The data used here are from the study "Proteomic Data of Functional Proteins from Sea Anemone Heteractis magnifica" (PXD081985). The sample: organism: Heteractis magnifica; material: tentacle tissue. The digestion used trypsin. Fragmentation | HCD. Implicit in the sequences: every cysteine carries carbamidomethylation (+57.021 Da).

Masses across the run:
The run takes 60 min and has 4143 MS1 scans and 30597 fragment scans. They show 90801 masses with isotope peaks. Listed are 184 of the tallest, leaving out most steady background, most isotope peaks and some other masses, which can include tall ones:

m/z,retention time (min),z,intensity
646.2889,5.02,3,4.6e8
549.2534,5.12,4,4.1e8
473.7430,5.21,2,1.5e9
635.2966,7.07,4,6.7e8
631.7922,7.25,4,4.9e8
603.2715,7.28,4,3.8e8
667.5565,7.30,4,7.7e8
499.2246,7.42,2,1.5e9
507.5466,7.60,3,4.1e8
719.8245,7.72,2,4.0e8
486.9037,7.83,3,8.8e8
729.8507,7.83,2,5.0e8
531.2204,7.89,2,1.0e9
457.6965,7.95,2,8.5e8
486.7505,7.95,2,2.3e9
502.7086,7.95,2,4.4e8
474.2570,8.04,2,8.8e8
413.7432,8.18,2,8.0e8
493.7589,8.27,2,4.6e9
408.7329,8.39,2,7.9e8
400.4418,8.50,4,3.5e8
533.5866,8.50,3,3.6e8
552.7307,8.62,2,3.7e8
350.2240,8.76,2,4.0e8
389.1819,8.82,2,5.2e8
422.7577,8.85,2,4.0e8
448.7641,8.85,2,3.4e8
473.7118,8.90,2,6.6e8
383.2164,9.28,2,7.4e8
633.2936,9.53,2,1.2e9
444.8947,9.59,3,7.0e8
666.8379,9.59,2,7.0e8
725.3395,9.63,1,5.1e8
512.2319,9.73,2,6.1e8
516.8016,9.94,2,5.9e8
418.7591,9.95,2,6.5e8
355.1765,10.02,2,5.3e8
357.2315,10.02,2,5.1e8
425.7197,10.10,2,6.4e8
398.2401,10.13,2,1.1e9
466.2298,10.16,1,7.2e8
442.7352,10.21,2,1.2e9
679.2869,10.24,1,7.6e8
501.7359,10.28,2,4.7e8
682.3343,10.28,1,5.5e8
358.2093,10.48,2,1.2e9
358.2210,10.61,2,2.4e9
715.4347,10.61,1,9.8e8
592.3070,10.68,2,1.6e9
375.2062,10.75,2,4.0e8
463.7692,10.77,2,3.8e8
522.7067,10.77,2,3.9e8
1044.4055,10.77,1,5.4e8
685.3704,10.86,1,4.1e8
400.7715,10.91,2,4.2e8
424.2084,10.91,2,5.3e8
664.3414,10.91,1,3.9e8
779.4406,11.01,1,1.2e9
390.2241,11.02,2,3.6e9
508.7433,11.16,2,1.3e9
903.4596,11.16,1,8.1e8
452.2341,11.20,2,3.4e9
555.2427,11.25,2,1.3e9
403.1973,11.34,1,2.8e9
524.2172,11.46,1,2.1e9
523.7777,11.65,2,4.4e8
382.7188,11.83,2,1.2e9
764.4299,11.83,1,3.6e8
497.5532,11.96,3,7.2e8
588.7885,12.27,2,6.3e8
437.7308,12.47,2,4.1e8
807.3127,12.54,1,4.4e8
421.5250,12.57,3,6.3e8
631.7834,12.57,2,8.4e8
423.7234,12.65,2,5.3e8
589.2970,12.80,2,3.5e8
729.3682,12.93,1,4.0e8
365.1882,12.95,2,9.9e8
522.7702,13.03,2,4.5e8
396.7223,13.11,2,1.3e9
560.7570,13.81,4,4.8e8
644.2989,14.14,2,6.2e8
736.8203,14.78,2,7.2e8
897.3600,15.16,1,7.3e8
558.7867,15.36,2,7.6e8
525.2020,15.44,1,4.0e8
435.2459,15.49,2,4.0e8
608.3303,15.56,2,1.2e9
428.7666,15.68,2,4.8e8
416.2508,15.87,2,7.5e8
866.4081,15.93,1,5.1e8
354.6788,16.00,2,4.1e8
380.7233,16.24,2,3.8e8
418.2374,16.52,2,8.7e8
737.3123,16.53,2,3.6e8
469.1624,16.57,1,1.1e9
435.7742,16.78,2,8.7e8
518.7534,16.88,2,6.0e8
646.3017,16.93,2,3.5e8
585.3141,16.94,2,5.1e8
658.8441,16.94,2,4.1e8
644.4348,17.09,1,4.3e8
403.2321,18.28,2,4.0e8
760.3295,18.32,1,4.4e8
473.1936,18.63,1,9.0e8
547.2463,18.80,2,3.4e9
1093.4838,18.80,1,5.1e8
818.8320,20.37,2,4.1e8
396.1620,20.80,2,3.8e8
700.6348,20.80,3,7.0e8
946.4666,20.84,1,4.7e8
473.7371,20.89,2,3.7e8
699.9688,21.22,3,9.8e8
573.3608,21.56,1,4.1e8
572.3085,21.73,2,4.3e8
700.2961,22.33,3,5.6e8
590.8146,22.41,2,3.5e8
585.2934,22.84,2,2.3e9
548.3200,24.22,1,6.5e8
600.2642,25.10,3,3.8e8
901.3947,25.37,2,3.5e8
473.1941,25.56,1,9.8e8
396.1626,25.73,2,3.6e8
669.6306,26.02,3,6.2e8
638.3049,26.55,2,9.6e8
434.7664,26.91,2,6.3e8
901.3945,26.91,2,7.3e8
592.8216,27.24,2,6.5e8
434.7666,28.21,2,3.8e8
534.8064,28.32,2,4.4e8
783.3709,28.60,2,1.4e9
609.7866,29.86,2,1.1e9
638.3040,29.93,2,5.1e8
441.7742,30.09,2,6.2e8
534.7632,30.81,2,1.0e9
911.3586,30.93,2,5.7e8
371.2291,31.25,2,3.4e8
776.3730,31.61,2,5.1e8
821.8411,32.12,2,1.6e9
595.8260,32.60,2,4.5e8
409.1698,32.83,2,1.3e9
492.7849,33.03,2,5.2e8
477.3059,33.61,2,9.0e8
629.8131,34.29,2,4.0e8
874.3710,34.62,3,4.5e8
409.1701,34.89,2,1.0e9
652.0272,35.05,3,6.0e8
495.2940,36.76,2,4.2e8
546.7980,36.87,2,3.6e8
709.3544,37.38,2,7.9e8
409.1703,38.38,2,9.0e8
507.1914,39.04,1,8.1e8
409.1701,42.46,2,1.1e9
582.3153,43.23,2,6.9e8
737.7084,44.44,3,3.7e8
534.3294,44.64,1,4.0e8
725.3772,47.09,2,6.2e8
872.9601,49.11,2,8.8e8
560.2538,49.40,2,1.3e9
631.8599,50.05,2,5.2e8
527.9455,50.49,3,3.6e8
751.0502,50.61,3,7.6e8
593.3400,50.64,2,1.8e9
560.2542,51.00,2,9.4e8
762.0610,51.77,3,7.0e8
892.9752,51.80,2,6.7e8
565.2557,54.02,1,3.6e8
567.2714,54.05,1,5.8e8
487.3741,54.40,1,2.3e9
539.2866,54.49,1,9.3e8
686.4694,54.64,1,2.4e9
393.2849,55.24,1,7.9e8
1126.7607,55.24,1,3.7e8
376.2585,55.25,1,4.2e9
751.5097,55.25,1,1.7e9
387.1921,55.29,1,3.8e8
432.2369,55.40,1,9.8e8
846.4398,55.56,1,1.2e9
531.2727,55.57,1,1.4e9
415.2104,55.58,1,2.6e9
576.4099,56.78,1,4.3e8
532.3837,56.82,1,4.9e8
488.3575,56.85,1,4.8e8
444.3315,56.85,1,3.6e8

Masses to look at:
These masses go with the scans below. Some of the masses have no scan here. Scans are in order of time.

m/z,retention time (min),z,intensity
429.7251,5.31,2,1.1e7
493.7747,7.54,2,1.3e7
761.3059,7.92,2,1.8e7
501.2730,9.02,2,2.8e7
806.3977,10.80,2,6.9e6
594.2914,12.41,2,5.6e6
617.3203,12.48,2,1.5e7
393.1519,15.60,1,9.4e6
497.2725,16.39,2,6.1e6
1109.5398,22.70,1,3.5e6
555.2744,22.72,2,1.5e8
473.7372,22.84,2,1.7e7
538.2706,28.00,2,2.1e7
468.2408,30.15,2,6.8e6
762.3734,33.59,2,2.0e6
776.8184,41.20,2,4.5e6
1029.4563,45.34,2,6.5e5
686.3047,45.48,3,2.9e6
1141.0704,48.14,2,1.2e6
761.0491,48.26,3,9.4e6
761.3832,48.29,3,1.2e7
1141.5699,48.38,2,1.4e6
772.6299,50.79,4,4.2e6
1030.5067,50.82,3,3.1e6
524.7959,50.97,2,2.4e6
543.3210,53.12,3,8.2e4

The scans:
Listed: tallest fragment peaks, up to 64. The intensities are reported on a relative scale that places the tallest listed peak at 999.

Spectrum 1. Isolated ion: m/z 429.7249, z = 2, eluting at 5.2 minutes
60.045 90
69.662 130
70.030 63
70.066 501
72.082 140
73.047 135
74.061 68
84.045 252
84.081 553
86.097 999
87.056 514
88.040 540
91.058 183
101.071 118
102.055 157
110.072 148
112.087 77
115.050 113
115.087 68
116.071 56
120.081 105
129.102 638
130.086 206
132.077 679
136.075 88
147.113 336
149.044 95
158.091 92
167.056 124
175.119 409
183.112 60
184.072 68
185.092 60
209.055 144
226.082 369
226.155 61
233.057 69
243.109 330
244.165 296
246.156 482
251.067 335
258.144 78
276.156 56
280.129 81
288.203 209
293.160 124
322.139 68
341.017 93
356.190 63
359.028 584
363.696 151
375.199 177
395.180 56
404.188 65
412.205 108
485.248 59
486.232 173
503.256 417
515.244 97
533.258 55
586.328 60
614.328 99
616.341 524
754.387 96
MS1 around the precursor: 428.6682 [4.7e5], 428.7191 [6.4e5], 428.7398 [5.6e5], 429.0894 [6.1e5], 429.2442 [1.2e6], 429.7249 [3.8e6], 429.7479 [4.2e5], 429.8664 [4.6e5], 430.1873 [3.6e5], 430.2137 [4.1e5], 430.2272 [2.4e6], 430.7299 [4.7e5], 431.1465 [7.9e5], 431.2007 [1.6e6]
Assigned peaks: 175.119 -> y1 +R, 246.156 -> y2 +A, 375.199 -> y3 +E, 503.256 -> y4 +Q, 616.341 -> y5 +L, 243.109 -> b2 +NQ, 356.190 -> b3 +L, 158.091 -> y1-NH3, 485.248 -> y4-H2O, 486.232 -> y4-NH3, 363.696 -> y6-H2O²⁺, 226.082 -> b2-NH3, 87.056 -> a1, 84.045 -> immonium E-H2O, 86.097 -> immonium L/I, 101.071 -> immonium Q, 102.055 -> immonium E, 112.087 -> immonium R-NH3
Interpretation: NQLQEAR
Confidence: very high, 99%

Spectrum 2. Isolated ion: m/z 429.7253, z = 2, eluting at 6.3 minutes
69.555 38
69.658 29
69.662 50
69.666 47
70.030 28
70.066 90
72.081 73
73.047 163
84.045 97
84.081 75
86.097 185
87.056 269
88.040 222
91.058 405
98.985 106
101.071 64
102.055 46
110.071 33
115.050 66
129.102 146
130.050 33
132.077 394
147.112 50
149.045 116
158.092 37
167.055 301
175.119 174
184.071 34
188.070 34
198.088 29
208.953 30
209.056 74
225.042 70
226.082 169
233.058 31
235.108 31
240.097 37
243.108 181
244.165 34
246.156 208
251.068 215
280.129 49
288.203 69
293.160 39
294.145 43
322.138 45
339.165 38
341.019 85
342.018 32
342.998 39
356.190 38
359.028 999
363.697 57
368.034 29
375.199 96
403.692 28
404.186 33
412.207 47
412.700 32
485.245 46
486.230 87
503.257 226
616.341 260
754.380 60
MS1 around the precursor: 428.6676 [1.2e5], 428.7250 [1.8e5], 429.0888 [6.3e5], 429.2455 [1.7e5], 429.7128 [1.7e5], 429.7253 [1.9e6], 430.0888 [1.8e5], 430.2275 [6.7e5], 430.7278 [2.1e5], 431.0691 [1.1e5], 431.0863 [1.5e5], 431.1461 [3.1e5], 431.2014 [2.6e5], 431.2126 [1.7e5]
The same precursor as scan 1. The peaks in common include scan 1's b2, b3, y1, y2, y3, y4 and y5.
Assigned peaks: 175.119 -> y1 +R, 246.156 -> y2 +A, 375.199 -> y3 +E, 503.257 -> y4 +Q, 616.341 -> y5 +L, 243.108 -> b2 +NQ, 356.190 -> b3 +L, 158.092 -> y1-NH3, 485.245 -> y4-H2O, 486.230 -> y4-NH3, 363.697 -> y6-H2O²⁺, 226.082 -> b2-NH3, 339.165 -> b3-NH3, 87.056 -> a1, 84.045 -> immonium E-H2O, 86.097 -> immonium L/I, 101.071 -> immonium Q, 102.055 -> immonium E
Interpretation: NQLQEAR
Confidence: very high, 99%

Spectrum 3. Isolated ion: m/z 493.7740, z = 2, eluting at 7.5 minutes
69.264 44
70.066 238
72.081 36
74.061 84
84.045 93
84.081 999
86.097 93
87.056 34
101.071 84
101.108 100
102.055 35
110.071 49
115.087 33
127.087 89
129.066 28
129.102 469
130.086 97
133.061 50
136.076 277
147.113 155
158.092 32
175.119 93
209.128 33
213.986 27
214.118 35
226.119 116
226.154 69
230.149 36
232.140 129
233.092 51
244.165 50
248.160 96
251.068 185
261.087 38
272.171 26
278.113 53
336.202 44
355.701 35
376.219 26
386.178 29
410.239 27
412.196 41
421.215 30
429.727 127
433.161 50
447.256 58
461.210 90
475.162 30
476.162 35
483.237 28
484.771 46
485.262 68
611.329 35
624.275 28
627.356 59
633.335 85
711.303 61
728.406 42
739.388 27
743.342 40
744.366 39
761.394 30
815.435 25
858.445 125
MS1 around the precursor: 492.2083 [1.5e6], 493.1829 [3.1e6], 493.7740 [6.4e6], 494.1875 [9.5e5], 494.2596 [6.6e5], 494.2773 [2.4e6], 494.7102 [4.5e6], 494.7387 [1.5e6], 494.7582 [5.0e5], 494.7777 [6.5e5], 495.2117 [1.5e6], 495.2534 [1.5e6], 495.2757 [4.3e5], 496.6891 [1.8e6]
Assigned peaks: 147.113 -> y1 +K, 248.160 -> y2 +T, 376.219 -> y3 +Q, 447.256 -> y4 +A, 633.335 -> y5 +W, 761.394 -> y6 +Q, 858.445 -> y7 +P, 429.727 -> y7²⁺, 226.154 -> b2 +KP, 611.329 -> b5 +QWA, 739.388 -> b6 +Q, 129.102 -> y1-H2O, 130.086 -> y1-NH3, 230.149 -> y2-H2O, 744.366 -> y6-NH3, 421.215 -> y7-NH3²⁺, 209.128 -> b2-NH3, 336.202 -> b3-H2O, 101.108 -> a1, 484.771 -> prec-H2O²⁺, 485.262 -> prec-NH3²⁺, 412.196 -> int. PQW, 483.237 -> int. PQWA, 70.066 -> immonium P, 74.061 -> immonium T, 84.045 -> immonium Q-NH3, 84.081 -> immonium K-NH3, 101.071 -> immonium Q
Interpretation: KPQWAQTK
Confidence: very high, 99%

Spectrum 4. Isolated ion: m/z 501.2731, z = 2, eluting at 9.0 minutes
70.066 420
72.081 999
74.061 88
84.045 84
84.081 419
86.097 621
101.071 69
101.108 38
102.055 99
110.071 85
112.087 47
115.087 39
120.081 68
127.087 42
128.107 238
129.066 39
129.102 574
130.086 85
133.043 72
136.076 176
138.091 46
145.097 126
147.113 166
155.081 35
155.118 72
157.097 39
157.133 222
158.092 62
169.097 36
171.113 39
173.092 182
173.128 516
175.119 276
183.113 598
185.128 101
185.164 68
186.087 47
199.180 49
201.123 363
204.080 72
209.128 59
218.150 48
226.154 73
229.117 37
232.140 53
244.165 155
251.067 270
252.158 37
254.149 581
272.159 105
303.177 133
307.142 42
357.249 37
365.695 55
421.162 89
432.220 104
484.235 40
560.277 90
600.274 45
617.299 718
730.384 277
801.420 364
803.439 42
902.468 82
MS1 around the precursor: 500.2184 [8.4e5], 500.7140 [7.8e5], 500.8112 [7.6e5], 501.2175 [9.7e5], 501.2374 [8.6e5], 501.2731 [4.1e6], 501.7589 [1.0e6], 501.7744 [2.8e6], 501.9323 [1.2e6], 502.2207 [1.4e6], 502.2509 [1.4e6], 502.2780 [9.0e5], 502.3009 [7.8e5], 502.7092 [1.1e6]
Assigned peaks: 175.119 -> y1 +R, 232.140 -> y2 +G, 303.177 -> y3 +A, 432.220 -> y4 +E, 560.277 -> y5 +Q, 617.299 -> y6 +G, 730.384 -> y7 +L, 365.695 -> y7²⁺, 801.420 -> y8 +A, 902.468 -> y9 +T, 201.123 -> b2 +VT, 272.159 -> b3 +A, 158.092 -> y1-NH3, 600.274 -> y6-NH3, 183.113 -> b2-H2O, 254.149 -> b3-H2O, 173.128 -> a2, 244.165 -> a3, 129.066 -> int. AG, 145.097 -> int. TA-CO, 155.081 -> int. TA-H2O, 157.133 -> int. AL-CO, 171.113 -> int. LG, 173.092 -> int. TA, 185.128 -> int. AL, 186.087 -> int. GQ, 72.081 -> immonium V, 74.061 -> immonium T, 84.045 -> immonium E-H2O, 86.097 -> immonium L/I, 101.071 -> immonium Q, 102.055 -> immonium E, 112.087 -> immonium R-NH3
Interpretation: VTALGQEAGR
Confidence: very high, 99%

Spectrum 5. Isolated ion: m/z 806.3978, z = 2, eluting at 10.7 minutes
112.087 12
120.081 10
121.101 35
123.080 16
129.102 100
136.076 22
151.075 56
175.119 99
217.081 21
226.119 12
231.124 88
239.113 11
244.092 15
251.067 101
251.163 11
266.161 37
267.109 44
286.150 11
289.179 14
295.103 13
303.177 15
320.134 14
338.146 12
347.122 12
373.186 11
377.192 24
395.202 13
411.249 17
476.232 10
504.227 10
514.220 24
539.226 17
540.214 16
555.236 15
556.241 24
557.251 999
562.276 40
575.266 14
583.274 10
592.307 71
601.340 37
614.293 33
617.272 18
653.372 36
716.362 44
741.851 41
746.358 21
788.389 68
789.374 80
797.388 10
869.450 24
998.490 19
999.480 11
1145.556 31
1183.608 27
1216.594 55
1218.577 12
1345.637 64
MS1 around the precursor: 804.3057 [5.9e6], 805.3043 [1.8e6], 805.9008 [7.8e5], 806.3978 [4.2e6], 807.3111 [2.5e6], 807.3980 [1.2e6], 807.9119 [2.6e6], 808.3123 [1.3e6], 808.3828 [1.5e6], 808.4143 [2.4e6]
Assigned peaks: 175.119 -> y1 +R, 411.249 -> y3 +VH, 653.372 -> y5 +LE, 869.450 -> y7 +TD, 998.490 -> y8 +E, 1145.556 -> y9 +F, 1216.594 -> y10 +A, 1345.637 -> y11 +E, 741.851 -> y12²⁺ +H, 266.161 -> b2 +KH, 395.202 -> b3 +E, 377.192 -> b3-H2O, 797.388 -> prec-NH3²⁺, 112.087 -> immonium R-NH3, 120.081 -> immonium F
Interpretation: KHEAFETDLEVHR via the M+1 peak
Confidence: very high, 99%

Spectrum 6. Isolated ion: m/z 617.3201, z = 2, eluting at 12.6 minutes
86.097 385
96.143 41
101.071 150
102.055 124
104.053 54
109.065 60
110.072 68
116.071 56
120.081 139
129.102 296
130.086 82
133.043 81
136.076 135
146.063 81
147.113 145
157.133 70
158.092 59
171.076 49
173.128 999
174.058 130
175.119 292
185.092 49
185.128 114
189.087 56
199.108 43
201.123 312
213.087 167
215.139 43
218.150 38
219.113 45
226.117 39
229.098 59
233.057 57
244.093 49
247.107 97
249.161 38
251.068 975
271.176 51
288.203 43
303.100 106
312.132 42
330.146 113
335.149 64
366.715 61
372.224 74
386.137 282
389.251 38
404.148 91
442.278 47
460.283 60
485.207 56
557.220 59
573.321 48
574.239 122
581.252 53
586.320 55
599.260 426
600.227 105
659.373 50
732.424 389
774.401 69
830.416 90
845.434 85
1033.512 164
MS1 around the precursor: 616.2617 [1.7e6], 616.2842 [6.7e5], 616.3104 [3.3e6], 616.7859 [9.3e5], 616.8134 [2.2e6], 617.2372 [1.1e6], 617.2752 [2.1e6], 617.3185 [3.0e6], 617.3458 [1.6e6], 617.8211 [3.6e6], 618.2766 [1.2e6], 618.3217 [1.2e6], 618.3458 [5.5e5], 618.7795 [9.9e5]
Assigned peaks: no assignments
Interpretation: unidentified

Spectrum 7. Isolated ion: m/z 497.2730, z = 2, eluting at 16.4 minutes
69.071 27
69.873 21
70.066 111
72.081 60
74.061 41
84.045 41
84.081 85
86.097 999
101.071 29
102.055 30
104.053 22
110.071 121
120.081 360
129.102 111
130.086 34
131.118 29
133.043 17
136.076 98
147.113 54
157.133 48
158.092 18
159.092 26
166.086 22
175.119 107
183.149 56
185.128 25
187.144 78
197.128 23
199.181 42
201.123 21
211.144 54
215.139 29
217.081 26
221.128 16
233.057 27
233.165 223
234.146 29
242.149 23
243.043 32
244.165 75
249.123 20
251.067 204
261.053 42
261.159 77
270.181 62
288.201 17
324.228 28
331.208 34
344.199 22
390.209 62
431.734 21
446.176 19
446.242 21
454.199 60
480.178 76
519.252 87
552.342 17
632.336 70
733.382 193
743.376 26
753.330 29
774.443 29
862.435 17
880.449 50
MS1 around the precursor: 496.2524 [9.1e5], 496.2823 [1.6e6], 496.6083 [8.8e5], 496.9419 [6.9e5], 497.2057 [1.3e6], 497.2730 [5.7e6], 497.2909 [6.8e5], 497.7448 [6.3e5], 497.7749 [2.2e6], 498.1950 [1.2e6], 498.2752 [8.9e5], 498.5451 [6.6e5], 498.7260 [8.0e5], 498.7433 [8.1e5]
Assigned peaks: 175.119 -> y1 +R, 390.209 -> y3 +SQ, 519.252 -> y4 +E, 632.336 -> y5 +I, 733.382 -> y6 +T, 880.449 -> y7 +F, 261.159 -> b2 +IF, 158.092 -> y1-NH3, 862.435 -> y7-H2O, 344.199 -> b3-H2O, 233.165 -> a2, 187.144 -> int. TI-CO, 197.128 -> int. TI-H2O, 215.139 -> int. TI, 217.081 -> int. ES, 221.128 -> int. FT-CO, 249.123 -> int. FT, 74.061 -> immonium T, 84.045 -> immonium E-H2O, 86.097 -> immonium L/I, 101.071 -> immonium Q, 102.055 -> immonium E, 120.081 -> immonium F
Interpretation: IFTIESQR
Confidence: very high, 99%

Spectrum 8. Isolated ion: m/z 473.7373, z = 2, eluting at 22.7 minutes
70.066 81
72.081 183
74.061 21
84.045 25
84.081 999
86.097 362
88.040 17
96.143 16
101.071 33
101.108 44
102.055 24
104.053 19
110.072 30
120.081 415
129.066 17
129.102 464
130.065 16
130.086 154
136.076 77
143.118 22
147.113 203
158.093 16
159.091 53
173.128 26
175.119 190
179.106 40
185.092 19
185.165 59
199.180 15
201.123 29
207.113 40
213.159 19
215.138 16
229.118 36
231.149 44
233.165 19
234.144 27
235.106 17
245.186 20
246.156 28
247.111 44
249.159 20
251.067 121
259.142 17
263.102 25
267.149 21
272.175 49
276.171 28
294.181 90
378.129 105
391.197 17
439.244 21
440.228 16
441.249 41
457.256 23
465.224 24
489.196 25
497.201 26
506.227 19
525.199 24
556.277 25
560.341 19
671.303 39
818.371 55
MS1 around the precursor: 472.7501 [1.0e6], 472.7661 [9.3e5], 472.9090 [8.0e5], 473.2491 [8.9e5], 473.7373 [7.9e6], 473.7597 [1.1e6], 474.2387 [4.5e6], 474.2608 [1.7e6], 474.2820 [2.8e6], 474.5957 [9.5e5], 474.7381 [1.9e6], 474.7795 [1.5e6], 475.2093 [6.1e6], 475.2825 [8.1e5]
Assigned peaks: 147.113 -> y1 +K, 294.181 -> y2 +F, 441.249 -> y3 +F, 556.277 -> y4 +D, 671.303 -> y5 +D, 818.371 -> y6 +F, 276.171 -> b2 +KF, 391.197 -> b3 +D, 506.227 -> b4 +D, 129.102 -> y1-H2O, 130.086 -> y1-NH3, 259.142 -> b2-NH3, 489.196 -> b4-NH3, 101.108 -> a1, 465.224 -> prec-NH3²⁺, 378.129 -> int. FDD, 525.199 -> int. FDDF, 84.081 -> immonium K-NH3, 88.040 -> immonium D, 120.081 -> immonium F
Interpretation: KFDDFFK
Confidence: very high, 99%

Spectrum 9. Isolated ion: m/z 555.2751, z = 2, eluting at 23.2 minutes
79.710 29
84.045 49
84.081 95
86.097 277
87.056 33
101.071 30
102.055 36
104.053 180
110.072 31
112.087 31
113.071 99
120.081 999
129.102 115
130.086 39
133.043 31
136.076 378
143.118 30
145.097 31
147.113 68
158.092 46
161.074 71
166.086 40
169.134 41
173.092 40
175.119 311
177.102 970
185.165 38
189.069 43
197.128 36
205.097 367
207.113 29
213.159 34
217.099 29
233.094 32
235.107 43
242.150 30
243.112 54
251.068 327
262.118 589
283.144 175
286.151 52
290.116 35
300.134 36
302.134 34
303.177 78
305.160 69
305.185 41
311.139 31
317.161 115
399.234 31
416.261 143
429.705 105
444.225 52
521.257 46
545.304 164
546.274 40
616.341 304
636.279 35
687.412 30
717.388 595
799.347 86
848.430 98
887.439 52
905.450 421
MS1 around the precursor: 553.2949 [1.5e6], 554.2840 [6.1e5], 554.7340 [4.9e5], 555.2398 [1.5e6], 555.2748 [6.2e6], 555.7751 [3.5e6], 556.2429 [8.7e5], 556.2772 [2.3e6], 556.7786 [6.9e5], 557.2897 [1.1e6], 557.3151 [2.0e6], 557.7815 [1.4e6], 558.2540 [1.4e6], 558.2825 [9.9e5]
Assigned peaks: 175.119 -> y1 +R, 303.177 -> y2 +Q, 416.261 -> y3 +L, 545.304 -> y4 +E, 616.341 -> y5 +A, 717.388 -> y6 +T, 848.430 -> y7 +M, 905.450 -> y8 +G, 205.097 -> b2 +GF, 262.118 -> b3 +G, 158.092 -> y1-NH3, 286.151 -> y2-NH3, 399.234 -> y3-NH3, 887.439 -> y8-H2O, 444.225 -> y8-H2O²⁺, 177.102 -> a2, 546.274 -> prec-H2O²⁺, 145.097 -> int. TA-CO, 161.074 -> int. GM-CO, 173.092 -> int. TA, 189.069 -> int. GM, 233.094 -> int. MT, 242.150 -> int. LQ, 290.116 -> int. GMT, 302.134 -> int. TAE, 84.045 -> immonium E-H2O, 86.097 -> immonium L/I, 101.071 -> immonium Q, 102.055 -> immonium E, 104.053 -> immonium M, 112.087 -> immonium R-NH3, 120.081 -> immonium F
Interpretation: GFGMTAELQR
Confidence: very high, 99%

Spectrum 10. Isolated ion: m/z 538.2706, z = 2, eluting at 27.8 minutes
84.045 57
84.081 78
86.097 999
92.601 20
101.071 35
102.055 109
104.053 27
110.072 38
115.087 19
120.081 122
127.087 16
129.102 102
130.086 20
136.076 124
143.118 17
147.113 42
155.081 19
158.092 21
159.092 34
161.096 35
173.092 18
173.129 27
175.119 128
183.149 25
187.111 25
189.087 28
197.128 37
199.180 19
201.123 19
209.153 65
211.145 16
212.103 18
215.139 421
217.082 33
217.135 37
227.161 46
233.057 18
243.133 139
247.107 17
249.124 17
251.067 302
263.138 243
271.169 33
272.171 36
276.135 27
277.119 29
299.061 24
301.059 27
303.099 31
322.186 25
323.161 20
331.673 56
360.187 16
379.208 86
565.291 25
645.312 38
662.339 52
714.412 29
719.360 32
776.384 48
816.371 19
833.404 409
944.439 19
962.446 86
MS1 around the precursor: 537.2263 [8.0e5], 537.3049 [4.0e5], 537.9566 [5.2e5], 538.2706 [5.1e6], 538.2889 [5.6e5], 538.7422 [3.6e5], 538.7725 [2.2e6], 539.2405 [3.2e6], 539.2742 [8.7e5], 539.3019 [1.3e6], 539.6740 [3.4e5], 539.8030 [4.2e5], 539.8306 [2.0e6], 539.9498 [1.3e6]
Assigned peaks: 175.119 -> y1 +R, 322.186 -> y2 +F, 379.208 -> y3 +G, 565.291 -> y4 +W, 662.339 -> y5 +P, 331.673 -> y5²⁺, 719.360 -> y6 +G, 360.187 -> y6²⁺, 776.384 -> y7 +G, 833.404 -> y8 +G, 962.446 -> y9 +E, 243.133 -> b2 +LE, 158.092 -> y1-NH3, 645.312 -> y5-NH3, 323.161 -> y5-NH3²⁺, 816.371 -> y8-NH3, 944.439 -> y9-H2O, 215.139 -> a2, 127.087 -> int. GP-CO, 155.081 -> int. GP, 212.103 -> int. GGP, 84.045 -> immonium E-H2O, 86.097 -> immonium L/I, 102.055 -> immonium E, 120.081 -> immonium F, 159.092 -> immonium W
Interpretation: LEGGGPWGFR
Confidence: very high, 99%

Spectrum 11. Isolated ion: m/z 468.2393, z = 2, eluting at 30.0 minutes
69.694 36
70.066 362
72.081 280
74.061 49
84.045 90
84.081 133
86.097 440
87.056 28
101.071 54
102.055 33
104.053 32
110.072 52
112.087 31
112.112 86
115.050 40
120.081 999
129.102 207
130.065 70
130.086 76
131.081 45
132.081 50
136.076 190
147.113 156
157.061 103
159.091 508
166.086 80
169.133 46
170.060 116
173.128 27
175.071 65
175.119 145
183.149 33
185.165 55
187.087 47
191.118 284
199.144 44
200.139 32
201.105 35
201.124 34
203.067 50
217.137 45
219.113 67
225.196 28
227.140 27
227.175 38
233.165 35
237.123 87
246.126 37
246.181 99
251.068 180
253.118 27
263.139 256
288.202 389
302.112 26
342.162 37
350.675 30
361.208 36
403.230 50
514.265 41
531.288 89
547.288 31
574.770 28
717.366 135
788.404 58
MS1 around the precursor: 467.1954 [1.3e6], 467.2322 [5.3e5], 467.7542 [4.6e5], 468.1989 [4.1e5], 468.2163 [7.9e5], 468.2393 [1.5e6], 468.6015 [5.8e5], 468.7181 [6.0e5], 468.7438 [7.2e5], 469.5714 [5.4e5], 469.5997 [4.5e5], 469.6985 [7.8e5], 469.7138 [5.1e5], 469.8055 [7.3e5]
Assigned peaks: 175.119 -> y1 +R, 288.202 -> y2 +I, 403.230 -> y3 +D, 531.288 -> y4 +Q, 717.366 -> y5 +W, 788.404 -> y6 +A, 219.113 -> b2 +FA, 514.265 -> y4-NH3, 350.675 -> y5-NH3²⁺, 201.105 -> b2-H2O, 191.118 -> a2, 84.045 -> immonium Q-NH3, 86.097 -> immonium L/I, 101.071 -> immonium Q, 112.087 -> immonium R-NH3, 120.081 -> immonium F, 159.091 -> immonium W
Interpretation: FAWQDIR
Confidence: very high, 99%

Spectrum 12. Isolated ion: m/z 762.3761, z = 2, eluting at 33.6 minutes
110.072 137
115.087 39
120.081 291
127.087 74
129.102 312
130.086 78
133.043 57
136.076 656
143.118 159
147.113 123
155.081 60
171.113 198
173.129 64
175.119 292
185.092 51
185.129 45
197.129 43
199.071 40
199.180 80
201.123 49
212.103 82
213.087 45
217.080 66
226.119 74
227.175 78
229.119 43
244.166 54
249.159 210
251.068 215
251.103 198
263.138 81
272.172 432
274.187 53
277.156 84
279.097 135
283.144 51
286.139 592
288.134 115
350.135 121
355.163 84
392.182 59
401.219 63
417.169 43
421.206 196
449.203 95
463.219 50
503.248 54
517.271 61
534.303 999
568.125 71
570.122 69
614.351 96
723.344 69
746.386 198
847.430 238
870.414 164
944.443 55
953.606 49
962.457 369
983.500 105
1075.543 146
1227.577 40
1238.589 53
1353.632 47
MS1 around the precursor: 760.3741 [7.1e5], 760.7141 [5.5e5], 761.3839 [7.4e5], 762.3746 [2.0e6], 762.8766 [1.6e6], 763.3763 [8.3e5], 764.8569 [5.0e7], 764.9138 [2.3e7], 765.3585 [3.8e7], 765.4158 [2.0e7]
Assigned peaks: 175.119 -> y1 +R, 274.187 -> y2 +V, 534.303 -> y4 +PY, 746.386 -> y6 +PD, 847.430 -> y7 +T, 962.457 -> y8 +D, 1075.543 -> y9 +I, 1353.632 -> y11 +DY, 171.113 -> b2 +VA, 286.139 -> b3 +D, 449.203 -> b4 +Y, 944.443 -> y8-H2O, 143.118 -> a2, 421.206 -> a4, 185.092 -> int. PD-CO, 199.071 -> int. DT-H2O, 201.123 -> int. ID-CO, 213.087 -> int. PD, 217.080 -> int. DT, 229.119 -> int. ID, 249.159 -> int. YI-CO, 251.103 -> int. DY-CO, 263.138 -> int. YV, 277.156 -> int. YI, 279.097 -> int. DY, 350.135 -> int. ADY, 392.182 -> int. DYI, 463.219 -> int. ADYI, 136.076 -> immonium Y
Interpretation: VADYIDTPDPYVR
Confidence: very high, 99%

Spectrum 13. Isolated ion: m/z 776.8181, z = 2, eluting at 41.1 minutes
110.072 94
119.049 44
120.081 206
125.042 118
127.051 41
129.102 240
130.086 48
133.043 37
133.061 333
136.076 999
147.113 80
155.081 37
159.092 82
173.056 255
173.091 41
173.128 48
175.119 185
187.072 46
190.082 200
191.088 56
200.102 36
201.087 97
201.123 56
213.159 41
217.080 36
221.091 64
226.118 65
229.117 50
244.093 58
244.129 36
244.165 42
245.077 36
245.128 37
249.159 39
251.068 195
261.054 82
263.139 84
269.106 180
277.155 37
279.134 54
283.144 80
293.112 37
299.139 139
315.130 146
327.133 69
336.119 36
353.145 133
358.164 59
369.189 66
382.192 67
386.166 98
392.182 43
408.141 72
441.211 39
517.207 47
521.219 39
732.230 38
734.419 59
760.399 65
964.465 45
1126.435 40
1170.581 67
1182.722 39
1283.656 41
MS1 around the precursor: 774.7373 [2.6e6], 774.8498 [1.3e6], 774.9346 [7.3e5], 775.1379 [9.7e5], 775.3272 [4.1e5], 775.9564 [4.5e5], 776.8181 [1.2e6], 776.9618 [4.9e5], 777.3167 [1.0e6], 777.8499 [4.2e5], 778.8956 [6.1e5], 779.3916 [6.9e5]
Assigned peaks: 133.061 -> y1 +N, 190.082 -> y2 +G, 353.145 -> y3 +Y, 187.072 -> b2 +AD, 315.130 -> b3 +Q, 386.166 -> b4 +A, 517.207 -> b5 +M, 173.056 -> y2-NH3, 336.119 -> y3-NH3, 392.182 -> int. DLY, 408.141 -> int. YED, 136.076 -> immonium Y
Interpretation: ADQAMYEDLYYGN
Confidence: very high, 99%

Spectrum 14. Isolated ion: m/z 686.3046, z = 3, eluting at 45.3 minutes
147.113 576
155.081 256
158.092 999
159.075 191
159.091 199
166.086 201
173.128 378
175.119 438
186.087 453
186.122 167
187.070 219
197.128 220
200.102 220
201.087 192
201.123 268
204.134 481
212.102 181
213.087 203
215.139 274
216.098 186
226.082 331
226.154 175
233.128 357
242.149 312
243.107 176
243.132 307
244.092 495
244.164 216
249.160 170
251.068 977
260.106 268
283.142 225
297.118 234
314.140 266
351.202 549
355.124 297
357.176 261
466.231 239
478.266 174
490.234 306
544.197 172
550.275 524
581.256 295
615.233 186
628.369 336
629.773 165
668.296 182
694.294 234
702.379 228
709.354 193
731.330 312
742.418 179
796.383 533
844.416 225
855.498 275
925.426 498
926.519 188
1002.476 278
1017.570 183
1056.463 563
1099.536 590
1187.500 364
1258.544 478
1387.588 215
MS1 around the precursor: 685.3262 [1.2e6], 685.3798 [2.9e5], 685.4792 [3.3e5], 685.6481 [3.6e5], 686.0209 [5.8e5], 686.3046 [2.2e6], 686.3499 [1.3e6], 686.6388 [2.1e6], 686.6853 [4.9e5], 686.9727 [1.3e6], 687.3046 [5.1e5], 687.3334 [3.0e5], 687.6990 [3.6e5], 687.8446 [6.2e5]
Assigned peaks: 147.113 -> y1 +K, 204.134 -> y2 +G, 351.202 -> y3 +F, 466.231 -> y4 +D, 581.256 -> y5 +D, 709.354 -> y6 +K, 796.383 -> y7 +S, 925.426 -> y8 +E, 1056.463 -> y9 +M, 1187.500 -> y10 +M, 1258.544 -> y11 +A, 629.773 -> y11²⁺, 1387.588 -> y12 +E, 694.294 -> y12²⁺, 186.087 -> b2 +NA, 186.122 -> y2-H2O, 297.118 -> b3-NH3, 158.092 -> a2, 357.176 -> int. NEL
Interpretation: NAQNELEAMMESKDDFGK
Confidence: very high, 99%

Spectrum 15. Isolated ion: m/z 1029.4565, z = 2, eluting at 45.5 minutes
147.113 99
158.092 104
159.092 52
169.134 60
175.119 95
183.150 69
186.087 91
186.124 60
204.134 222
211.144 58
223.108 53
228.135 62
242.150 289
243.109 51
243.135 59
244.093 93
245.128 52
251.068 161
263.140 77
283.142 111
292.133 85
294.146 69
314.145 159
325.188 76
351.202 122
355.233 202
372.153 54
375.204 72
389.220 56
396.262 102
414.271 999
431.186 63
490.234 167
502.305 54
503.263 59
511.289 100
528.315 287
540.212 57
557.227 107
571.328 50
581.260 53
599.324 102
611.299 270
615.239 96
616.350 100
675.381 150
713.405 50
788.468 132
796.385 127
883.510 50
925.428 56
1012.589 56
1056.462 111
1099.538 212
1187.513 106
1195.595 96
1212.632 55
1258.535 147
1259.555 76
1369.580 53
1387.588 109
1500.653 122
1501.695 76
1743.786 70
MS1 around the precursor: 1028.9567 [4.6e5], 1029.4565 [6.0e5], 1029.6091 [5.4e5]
Assigned peaks: 147.113 -> y1 +K, 204.134 -> y2 +G, 351.202 -> y3 +F, 581.260 -> y5 +DD, 796.385 -> y7 +SK, 925.428 -> y8 +E, 1056.462 -> y9 +M, 1187.513 -> y10 +M, 1258.535 -> y11 +A, 1387.588 -> y12 +E, 1500.653 -> y13 +L, 186.087 -> b2 +NA, 314.145 -> b3 +Q, 557.227 -> b5 +NE, 186.124 -> y2-H2O, 1369.580 -> y12-H2O, 540.212 -> b5-NH3, 158.092 -> a2, 372.153 -> int. QNE
Interpretation: NAQNELEAMMESKDDFGK via the M+1 peak
Confidence: very high, 99%

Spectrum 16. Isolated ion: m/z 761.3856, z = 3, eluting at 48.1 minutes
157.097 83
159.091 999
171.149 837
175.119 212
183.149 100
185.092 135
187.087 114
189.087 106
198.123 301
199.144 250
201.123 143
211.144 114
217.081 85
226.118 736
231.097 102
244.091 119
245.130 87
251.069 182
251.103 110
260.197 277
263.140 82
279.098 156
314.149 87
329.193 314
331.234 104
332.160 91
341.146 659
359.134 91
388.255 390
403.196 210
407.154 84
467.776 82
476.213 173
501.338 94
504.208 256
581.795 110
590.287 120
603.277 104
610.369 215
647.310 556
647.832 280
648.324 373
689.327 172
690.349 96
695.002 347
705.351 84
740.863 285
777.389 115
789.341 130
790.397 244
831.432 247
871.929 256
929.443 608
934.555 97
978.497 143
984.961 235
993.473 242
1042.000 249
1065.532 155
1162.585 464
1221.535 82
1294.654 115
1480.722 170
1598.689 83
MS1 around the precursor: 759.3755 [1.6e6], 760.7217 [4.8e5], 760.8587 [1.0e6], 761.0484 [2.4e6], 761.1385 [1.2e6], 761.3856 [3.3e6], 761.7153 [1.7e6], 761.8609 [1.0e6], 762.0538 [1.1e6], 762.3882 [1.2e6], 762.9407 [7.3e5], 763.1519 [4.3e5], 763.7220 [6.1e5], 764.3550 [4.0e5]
Assigned peaks: 260.197 -> y2 +LK, 331.234 -> y3 +A, 388.255 -> y4 +G, 501.338 -> y5 +I, 934.555 -> y8 +RNY, 467.776 -> y8²⁺, 1294.654 -> y11 +MND, 647.832 -> y11²⁺, 705.351 -> y12²⁺ +N[Deamidated], 1480.722 -> y13 +A, 740.863 -> y13²⁺, 790.397 -> y14²⁺ +V, 871.929 -> y15²⁺ +Y, 929.443 -> y16²⁺ +D, 993.473 -> y17²⁺ +Q, 1042.000 -> y18²⁺ +P, 695.002 -> y18³⁺, 199.144 -> b2 +VV, 984.961 -> y17-NH3²⁺, 171.149 -> a2, 341.146 -> int. PQD, 407.154 -> int. QDY, 504.208 -> int. PQDY, 603.277 -> int. PQDYV
Interpretation: VVPQDYVAN[Deamidated]MNDRNYIGALK via the M+1 peak
Confidence: high, 90%

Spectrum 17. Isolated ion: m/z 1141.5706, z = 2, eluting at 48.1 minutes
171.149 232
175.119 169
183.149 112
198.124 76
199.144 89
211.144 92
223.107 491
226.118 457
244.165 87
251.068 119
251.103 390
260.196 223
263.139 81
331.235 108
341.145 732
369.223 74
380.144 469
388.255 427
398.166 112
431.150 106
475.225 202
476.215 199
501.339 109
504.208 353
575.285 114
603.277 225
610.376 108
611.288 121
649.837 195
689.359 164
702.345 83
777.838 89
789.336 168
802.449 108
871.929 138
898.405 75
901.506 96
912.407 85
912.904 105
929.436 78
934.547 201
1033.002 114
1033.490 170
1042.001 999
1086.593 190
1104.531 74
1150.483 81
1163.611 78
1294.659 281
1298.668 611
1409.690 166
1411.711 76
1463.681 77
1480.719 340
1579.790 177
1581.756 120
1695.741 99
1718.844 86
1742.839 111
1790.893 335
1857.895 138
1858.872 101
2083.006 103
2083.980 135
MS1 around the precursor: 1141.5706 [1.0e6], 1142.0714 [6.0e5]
Assigned peaks: 260.196 -> y2 +LK, 331.235 -> y3 +A, 388.255 -> y4 +G, 501.339 -> y5 +I, 934.547 -> y8 +RNY, 1163.611 -> y10 +ND, 1294.659 -> y11 +M, 1409.690 -> y12 +N[Deamidated], 1480.719 -> y13 +A, 1579.790 -> y14 +V, 1742.839 -> y15 +Y, 871.929 -> y15²⁺, 1857.895 -> y16 +D, 929.436 -> y16²⁺, 2083.006 -> y18 +PQ, 1042.001 -> y18²⁺, 199.144 -> b2 +VV, 702.345 -> b6, 1463.681 -> y13-NH3, 1033.002 -> y18-H2O²⁺, 1033.490 -> y18-NH3²⁺, 171.149 -> a2, 341.145 -> int. PQD, 504.208 -> int. PQDY, 603.277 -> int. PQDYV
Interpretation: VVPQDYVAN[Deamidated]MNDRNYIGALK via the M+1 peak
Confidence: high, 90%

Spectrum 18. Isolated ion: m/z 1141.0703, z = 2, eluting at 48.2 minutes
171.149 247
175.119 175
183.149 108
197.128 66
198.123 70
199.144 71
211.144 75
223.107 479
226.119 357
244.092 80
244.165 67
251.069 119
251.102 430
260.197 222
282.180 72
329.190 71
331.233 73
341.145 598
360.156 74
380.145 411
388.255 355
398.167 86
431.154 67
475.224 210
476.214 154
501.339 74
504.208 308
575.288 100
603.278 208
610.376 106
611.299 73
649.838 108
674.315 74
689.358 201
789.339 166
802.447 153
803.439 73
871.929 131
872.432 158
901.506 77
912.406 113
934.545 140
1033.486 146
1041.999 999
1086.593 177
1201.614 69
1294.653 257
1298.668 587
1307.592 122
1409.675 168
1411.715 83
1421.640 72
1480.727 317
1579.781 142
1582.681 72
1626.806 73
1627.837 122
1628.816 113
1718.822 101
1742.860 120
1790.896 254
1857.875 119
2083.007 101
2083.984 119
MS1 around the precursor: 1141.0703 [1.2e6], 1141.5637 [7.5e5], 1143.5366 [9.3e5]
Assigned peaks: 260.197 -> y2 +LK, 331.233 -> y3 +A, 388.255 -> y4 +G, 501.339 -> y5 +I, 934.545 -> y8 +RNY, 1294.653 -> y11 +MND, 1409.675 -> y12 +N[Deamidated], 1480.727 -> y13 +A, 1579.781 -> y14 +V, 1742.860 -> y15 +Y, 871.929 -> y15²⁺, 1857.875 -> y16 +D, 2083.007 -> y18 +PQ, 1041.999 -> y18²⁺, 199.144 -> b2 +VV, 1033.486 -> y18-NH3²⁺, 171.149 -> a2, 341.145 -> int. PQD, 504.208 -> int. PQDY, 603.278 -> int. PQDYV, 674.315 -> int. PQDYVA, 872.432 -> y15²⁺ 13C
Interpretation: VVPQDYVAN[Deamidated]MNDRNYIGALK
Confidence: very high, 98%

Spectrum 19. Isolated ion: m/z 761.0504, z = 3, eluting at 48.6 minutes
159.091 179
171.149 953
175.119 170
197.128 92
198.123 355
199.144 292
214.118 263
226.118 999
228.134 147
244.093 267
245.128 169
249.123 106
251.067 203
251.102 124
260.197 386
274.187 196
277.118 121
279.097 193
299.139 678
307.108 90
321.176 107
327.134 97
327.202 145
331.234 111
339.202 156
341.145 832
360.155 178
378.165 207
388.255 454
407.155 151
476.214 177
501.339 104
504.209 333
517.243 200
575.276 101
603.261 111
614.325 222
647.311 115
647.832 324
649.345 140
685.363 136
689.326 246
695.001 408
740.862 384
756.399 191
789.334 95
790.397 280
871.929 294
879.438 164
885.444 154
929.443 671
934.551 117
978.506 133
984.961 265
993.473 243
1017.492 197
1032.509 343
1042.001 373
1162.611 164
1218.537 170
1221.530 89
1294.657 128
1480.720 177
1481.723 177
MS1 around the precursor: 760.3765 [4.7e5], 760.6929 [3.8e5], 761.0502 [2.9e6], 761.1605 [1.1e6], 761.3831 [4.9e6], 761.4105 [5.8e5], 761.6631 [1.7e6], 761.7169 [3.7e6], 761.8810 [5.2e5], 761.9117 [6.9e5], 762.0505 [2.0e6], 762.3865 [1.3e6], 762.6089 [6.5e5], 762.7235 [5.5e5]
Same neutral mass as scan 18, at another charge and at about the same time. Shared peaks include scan 18's y3, y4, y5, y8, y11, y13, y15²⁺ and y18²⁺.
Assigned peaks: 260.197 -> y2 +LK, 331.234 -> y3 +A, 388.255 -> y4 +G, 501.339 -> y5 +I, 934.551 -> y8 +RNY, 1294.657 -> y11 +MND, 647.832 -> y11²⁺, 1480.720 -> y13 +AN[Deamidated], 740.862 -> y13²⁺, 790.397 -> y14²⁺ +V, 871.929 -> y15²⁺ +Y, 929.443 -> y16²⁺ +D, 993.473 -> y17²⁺ +Q, 1042.001 -> y18²⁺ +P, 695.001 -> y18³⁺, 199.144 -> b2 +VV, 984.961 -> y17-NH3²⁺, 171.149 -> a2, 341.145 -> int. PQD, 378.165 -> int. DYV, 407.155 -> int. QDY, 504.209 -> int. PQDY, 1481.723 -> y13 13C
Interpretation: VVPQDYVAN[Deamidated]MNDRNYIGALK
Confidence: very high, 98%

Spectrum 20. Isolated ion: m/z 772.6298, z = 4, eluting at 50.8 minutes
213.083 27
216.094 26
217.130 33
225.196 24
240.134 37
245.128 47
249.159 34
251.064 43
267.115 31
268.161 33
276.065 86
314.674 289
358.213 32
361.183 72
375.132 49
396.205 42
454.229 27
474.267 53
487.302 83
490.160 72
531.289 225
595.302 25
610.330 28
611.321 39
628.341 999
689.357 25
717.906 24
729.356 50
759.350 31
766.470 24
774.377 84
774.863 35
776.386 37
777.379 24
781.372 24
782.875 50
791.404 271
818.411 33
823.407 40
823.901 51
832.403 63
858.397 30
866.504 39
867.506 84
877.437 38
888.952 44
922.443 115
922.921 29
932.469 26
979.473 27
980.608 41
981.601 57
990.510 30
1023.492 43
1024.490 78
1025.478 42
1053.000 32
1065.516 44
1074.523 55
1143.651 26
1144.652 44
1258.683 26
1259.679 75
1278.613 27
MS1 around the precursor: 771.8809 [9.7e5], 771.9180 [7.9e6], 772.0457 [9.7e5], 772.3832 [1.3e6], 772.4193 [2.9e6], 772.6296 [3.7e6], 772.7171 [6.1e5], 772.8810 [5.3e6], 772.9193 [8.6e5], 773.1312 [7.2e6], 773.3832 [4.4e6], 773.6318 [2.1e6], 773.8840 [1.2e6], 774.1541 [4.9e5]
Assigned peaks: 361.183 -> y3 +ADR, 474.267 -> y4 +I, 531.289 -> y5 +G, 628.341 -> y6 +P, 314.674 -> y6²⁺, 791.404 -> y7 +Y, 396.205 -> y7²⁺, 922.443 -> y8 +M, 1023.492 -> y9 +T, 276.065 -> b2 +CD, 375.132 -> b3 +V, 490.160 -> b4 +D, 759.350 -> b6 +IR, 1278.613 -> b10, 782.875 -> b13²⁺ +ANT, 832.403 -> b14²⁺ +V, 888.952 -> b15²⁺ +L, 932.469 -> b16²⁺ +S, 610.330 -> y6-H2O, 611.321 -> y6-NH3, 774.377 -> y7-NH3, 823.407 -> b14-H2O²⁺, 823.901 -> b14-NH3²⁺, 1024.490 -> b19-NH3²⁺, 1074.523 -> b20-H2O²⁺, 454.229 -> int. PGIAD
Interpretation: CDVDIRKDLYANTVLSGGSTMYPGIADR
Confidence: very high, 99%

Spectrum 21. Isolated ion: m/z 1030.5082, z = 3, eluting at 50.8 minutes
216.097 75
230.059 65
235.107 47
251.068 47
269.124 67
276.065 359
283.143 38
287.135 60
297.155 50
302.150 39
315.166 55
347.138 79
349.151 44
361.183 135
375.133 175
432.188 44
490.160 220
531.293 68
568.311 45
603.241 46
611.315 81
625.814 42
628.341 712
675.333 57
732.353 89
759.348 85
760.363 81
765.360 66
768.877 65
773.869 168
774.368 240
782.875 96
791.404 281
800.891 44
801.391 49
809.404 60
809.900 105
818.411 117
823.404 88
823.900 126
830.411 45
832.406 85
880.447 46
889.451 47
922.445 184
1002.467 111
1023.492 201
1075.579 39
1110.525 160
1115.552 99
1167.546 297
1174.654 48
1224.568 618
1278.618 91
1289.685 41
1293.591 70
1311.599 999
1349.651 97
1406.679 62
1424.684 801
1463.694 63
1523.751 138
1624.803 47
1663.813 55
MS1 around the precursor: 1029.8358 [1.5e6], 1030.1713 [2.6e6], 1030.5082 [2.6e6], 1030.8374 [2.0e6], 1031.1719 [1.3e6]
Assigned peaks: 361.183 -> y3 +ADR, 531.293 -> y5 +GI, 628.341 -> y6 +P, 791.404 -> y7 +Y, 922.445 -> y8 +M, 1023.492 -> y9 +T, 1110.525 -> y10 +S, 1167.546 -> y11 +G, 1224.568 -> y12 +G, 1311.599 -> y13 +S, 1424.684 -> y14 +L, 1523.751 -> y15 +V, 1624.803 -> y16 +T, 276.065 -> b2 +CD, 375.133 -> b3 +V, 490.160 -> b4 +D, 603.241 -> b5 +I, 759.348 -> b6 +R, 1002.467 -> b8 +KD, 1115.552 -> b9 +L, 1278.618 -> b10 +Y, 1349.651 -> b11 +A, 675.333 -> b11²⁺, 1463.694 -> b12 +N, 732.353 -> b12²⁺, 782.875 -> b13²⁺ +T, 1663.813 -> b14 +V, 832.406 -> b14²⁺, 611.315 -> y6-NH3, 1293.591 -> y13-H2O, 1406.679 -> y14-H2O, 773.869 -> b13-H2O²⁺, 823.404 -> b14-H2O²⁺, 823.900 -> b14-NH3²⁺, 347.138 -> a3, 216.097 -> int. NT, 235.107 -> int. YA, 269.124 -> int. ANT-H2O, 287.135 -> int. ANT, 297.155 -> int. NTV-H2O, 315.166 -> int. NTV, 349.151 -> int. YAN, 774.368 -> b13-H2O²⁺ 13C
Interpretation: CDVDIRKDLYANTVLSGGSTMYPGIADR via the M+2 peak
Confidence: very high, 99%

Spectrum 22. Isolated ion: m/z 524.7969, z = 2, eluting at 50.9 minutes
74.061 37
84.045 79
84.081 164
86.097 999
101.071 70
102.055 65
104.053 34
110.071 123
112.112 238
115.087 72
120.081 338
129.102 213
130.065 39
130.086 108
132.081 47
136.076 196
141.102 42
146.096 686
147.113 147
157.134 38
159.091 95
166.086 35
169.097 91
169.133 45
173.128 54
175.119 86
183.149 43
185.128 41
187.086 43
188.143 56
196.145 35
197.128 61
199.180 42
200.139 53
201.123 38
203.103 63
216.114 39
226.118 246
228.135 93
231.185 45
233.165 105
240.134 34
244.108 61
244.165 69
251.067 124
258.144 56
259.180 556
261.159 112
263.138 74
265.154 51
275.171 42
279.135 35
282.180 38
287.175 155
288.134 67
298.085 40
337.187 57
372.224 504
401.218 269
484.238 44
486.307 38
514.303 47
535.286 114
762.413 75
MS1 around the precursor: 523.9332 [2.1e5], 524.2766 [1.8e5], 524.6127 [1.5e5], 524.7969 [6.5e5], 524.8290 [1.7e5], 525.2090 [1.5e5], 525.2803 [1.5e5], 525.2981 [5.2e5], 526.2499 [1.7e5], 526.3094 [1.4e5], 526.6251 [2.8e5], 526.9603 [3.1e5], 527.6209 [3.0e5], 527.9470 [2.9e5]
Assigned peaks: 147.113 -> y1 +K, 275.171 -> y2 +Q, 372.224 -> y3 +P, 535.286 -> y4 +Y, 762.413 -> y6 +NI, 287.175 -> b2 +[Delta:H(2)C(2)]-IF, 401.218 -> b3 +N, 514.303 -> b4 +I, 129.102 -> y1-H2O, 130.086 -> y1-NH3, 258.144 -> y2-NH3, 112.112 -> a1, 259.180 -> a2, 486.307 -> a4, 200.139 -> int. NI-CO, 226.118 -> int. PQ, 228.135 -> int. NI, 84.045 -> immonium Q-NH3, 84.081 -> immonium K-NH3, 86.097 -> immonium L/I, 101.071 -> immonium Q, 120.081 -> immonium F, 136.076 -> immonium Y
Interpretation: [Delta:H(2)C(2)]-IFNIYPQK
Confidence: high, 90%

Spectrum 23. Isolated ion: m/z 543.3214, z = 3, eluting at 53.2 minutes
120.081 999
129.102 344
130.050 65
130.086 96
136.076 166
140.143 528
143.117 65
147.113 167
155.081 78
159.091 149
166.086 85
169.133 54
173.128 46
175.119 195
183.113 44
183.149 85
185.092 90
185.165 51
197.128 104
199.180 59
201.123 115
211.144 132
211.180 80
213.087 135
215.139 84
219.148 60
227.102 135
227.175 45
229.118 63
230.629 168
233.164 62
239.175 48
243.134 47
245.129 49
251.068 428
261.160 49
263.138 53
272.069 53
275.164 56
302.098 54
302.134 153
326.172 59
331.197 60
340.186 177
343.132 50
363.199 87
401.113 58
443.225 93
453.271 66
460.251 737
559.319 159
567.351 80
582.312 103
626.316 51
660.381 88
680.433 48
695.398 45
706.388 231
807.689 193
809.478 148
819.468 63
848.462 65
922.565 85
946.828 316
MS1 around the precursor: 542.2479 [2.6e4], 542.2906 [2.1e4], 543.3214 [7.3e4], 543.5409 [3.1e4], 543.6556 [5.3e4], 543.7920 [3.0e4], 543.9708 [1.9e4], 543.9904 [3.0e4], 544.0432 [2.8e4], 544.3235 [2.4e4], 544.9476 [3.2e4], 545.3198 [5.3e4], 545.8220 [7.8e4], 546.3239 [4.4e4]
Assigned peaks: 175.119 -> y1 +R, 363.199 -> y3 +ST, 460.251 -> y4 +P, 230.629 -> y4²⁺, 559.319 -> y5 +V, 706.388 -> y6 +F, 819.468 -> y7 +I, 567.351 -> b5, 680.433 -> b6 +I, 809.478 -> b7 +E, 922.565 -> b8 +I, 443.225 -> y4-NH3, 211.144 -> b2-NH3, 453.271 -> b8-NH3²⁺, 326.172 -> int. VPE, 340.186 -> int. PEL, 582.312 -> int. PELIE, 695.398 -> int. PELIEI, 120.081 -> immonium F
Interpretation: KVPELIEIFVPSTR
Confidence: very high, 99%

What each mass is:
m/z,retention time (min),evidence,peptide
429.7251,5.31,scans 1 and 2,NQLQEAR
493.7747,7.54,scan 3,KPQWAQTK
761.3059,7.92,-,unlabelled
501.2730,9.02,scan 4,VTALGQEAGR
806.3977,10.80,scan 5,KHEAFETDLEVHR via the M+1 peak
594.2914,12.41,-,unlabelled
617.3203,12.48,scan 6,unlabelled
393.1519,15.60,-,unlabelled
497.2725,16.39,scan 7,IFTIESQR
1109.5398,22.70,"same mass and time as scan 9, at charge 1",GFGMTAELQR
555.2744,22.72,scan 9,GFGMTAELQR
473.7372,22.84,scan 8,KFDDFFK
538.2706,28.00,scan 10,LEGGGPWGFR
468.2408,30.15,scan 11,FAWQDIR
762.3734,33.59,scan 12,VADYIDTPDPYVR
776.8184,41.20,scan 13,ADQAMYEDLYYGN
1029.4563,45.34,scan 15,NAQNELEAMMESKDDFGK via the M+1 peak
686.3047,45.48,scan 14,NAQNELEAMMESKDDFGK
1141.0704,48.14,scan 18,VVPQDYVAN[Deamidated]MNDRNYIGALK
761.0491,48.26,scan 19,VVPQDYVAN[Deamidated]MNDRNYIGALK
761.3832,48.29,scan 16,VVPQDYVAN[Deamidated]MNDRNYIGALK via the M+1 peak
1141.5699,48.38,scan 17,VVPQDYVAN[Deamidated]MNDRNYIGALK via the M+1 peak
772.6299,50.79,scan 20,CDVDIRKDLYANTVLSGGSTMYPGIADR
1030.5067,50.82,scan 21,CDVDIRKDLYANTVLSGGSTMYPGIADR via the M+2 peak
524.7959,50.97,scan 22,[Delta:H(2)C(2)]-IFNIYPQK
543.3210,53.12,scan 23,KVPELIEIFVPSTR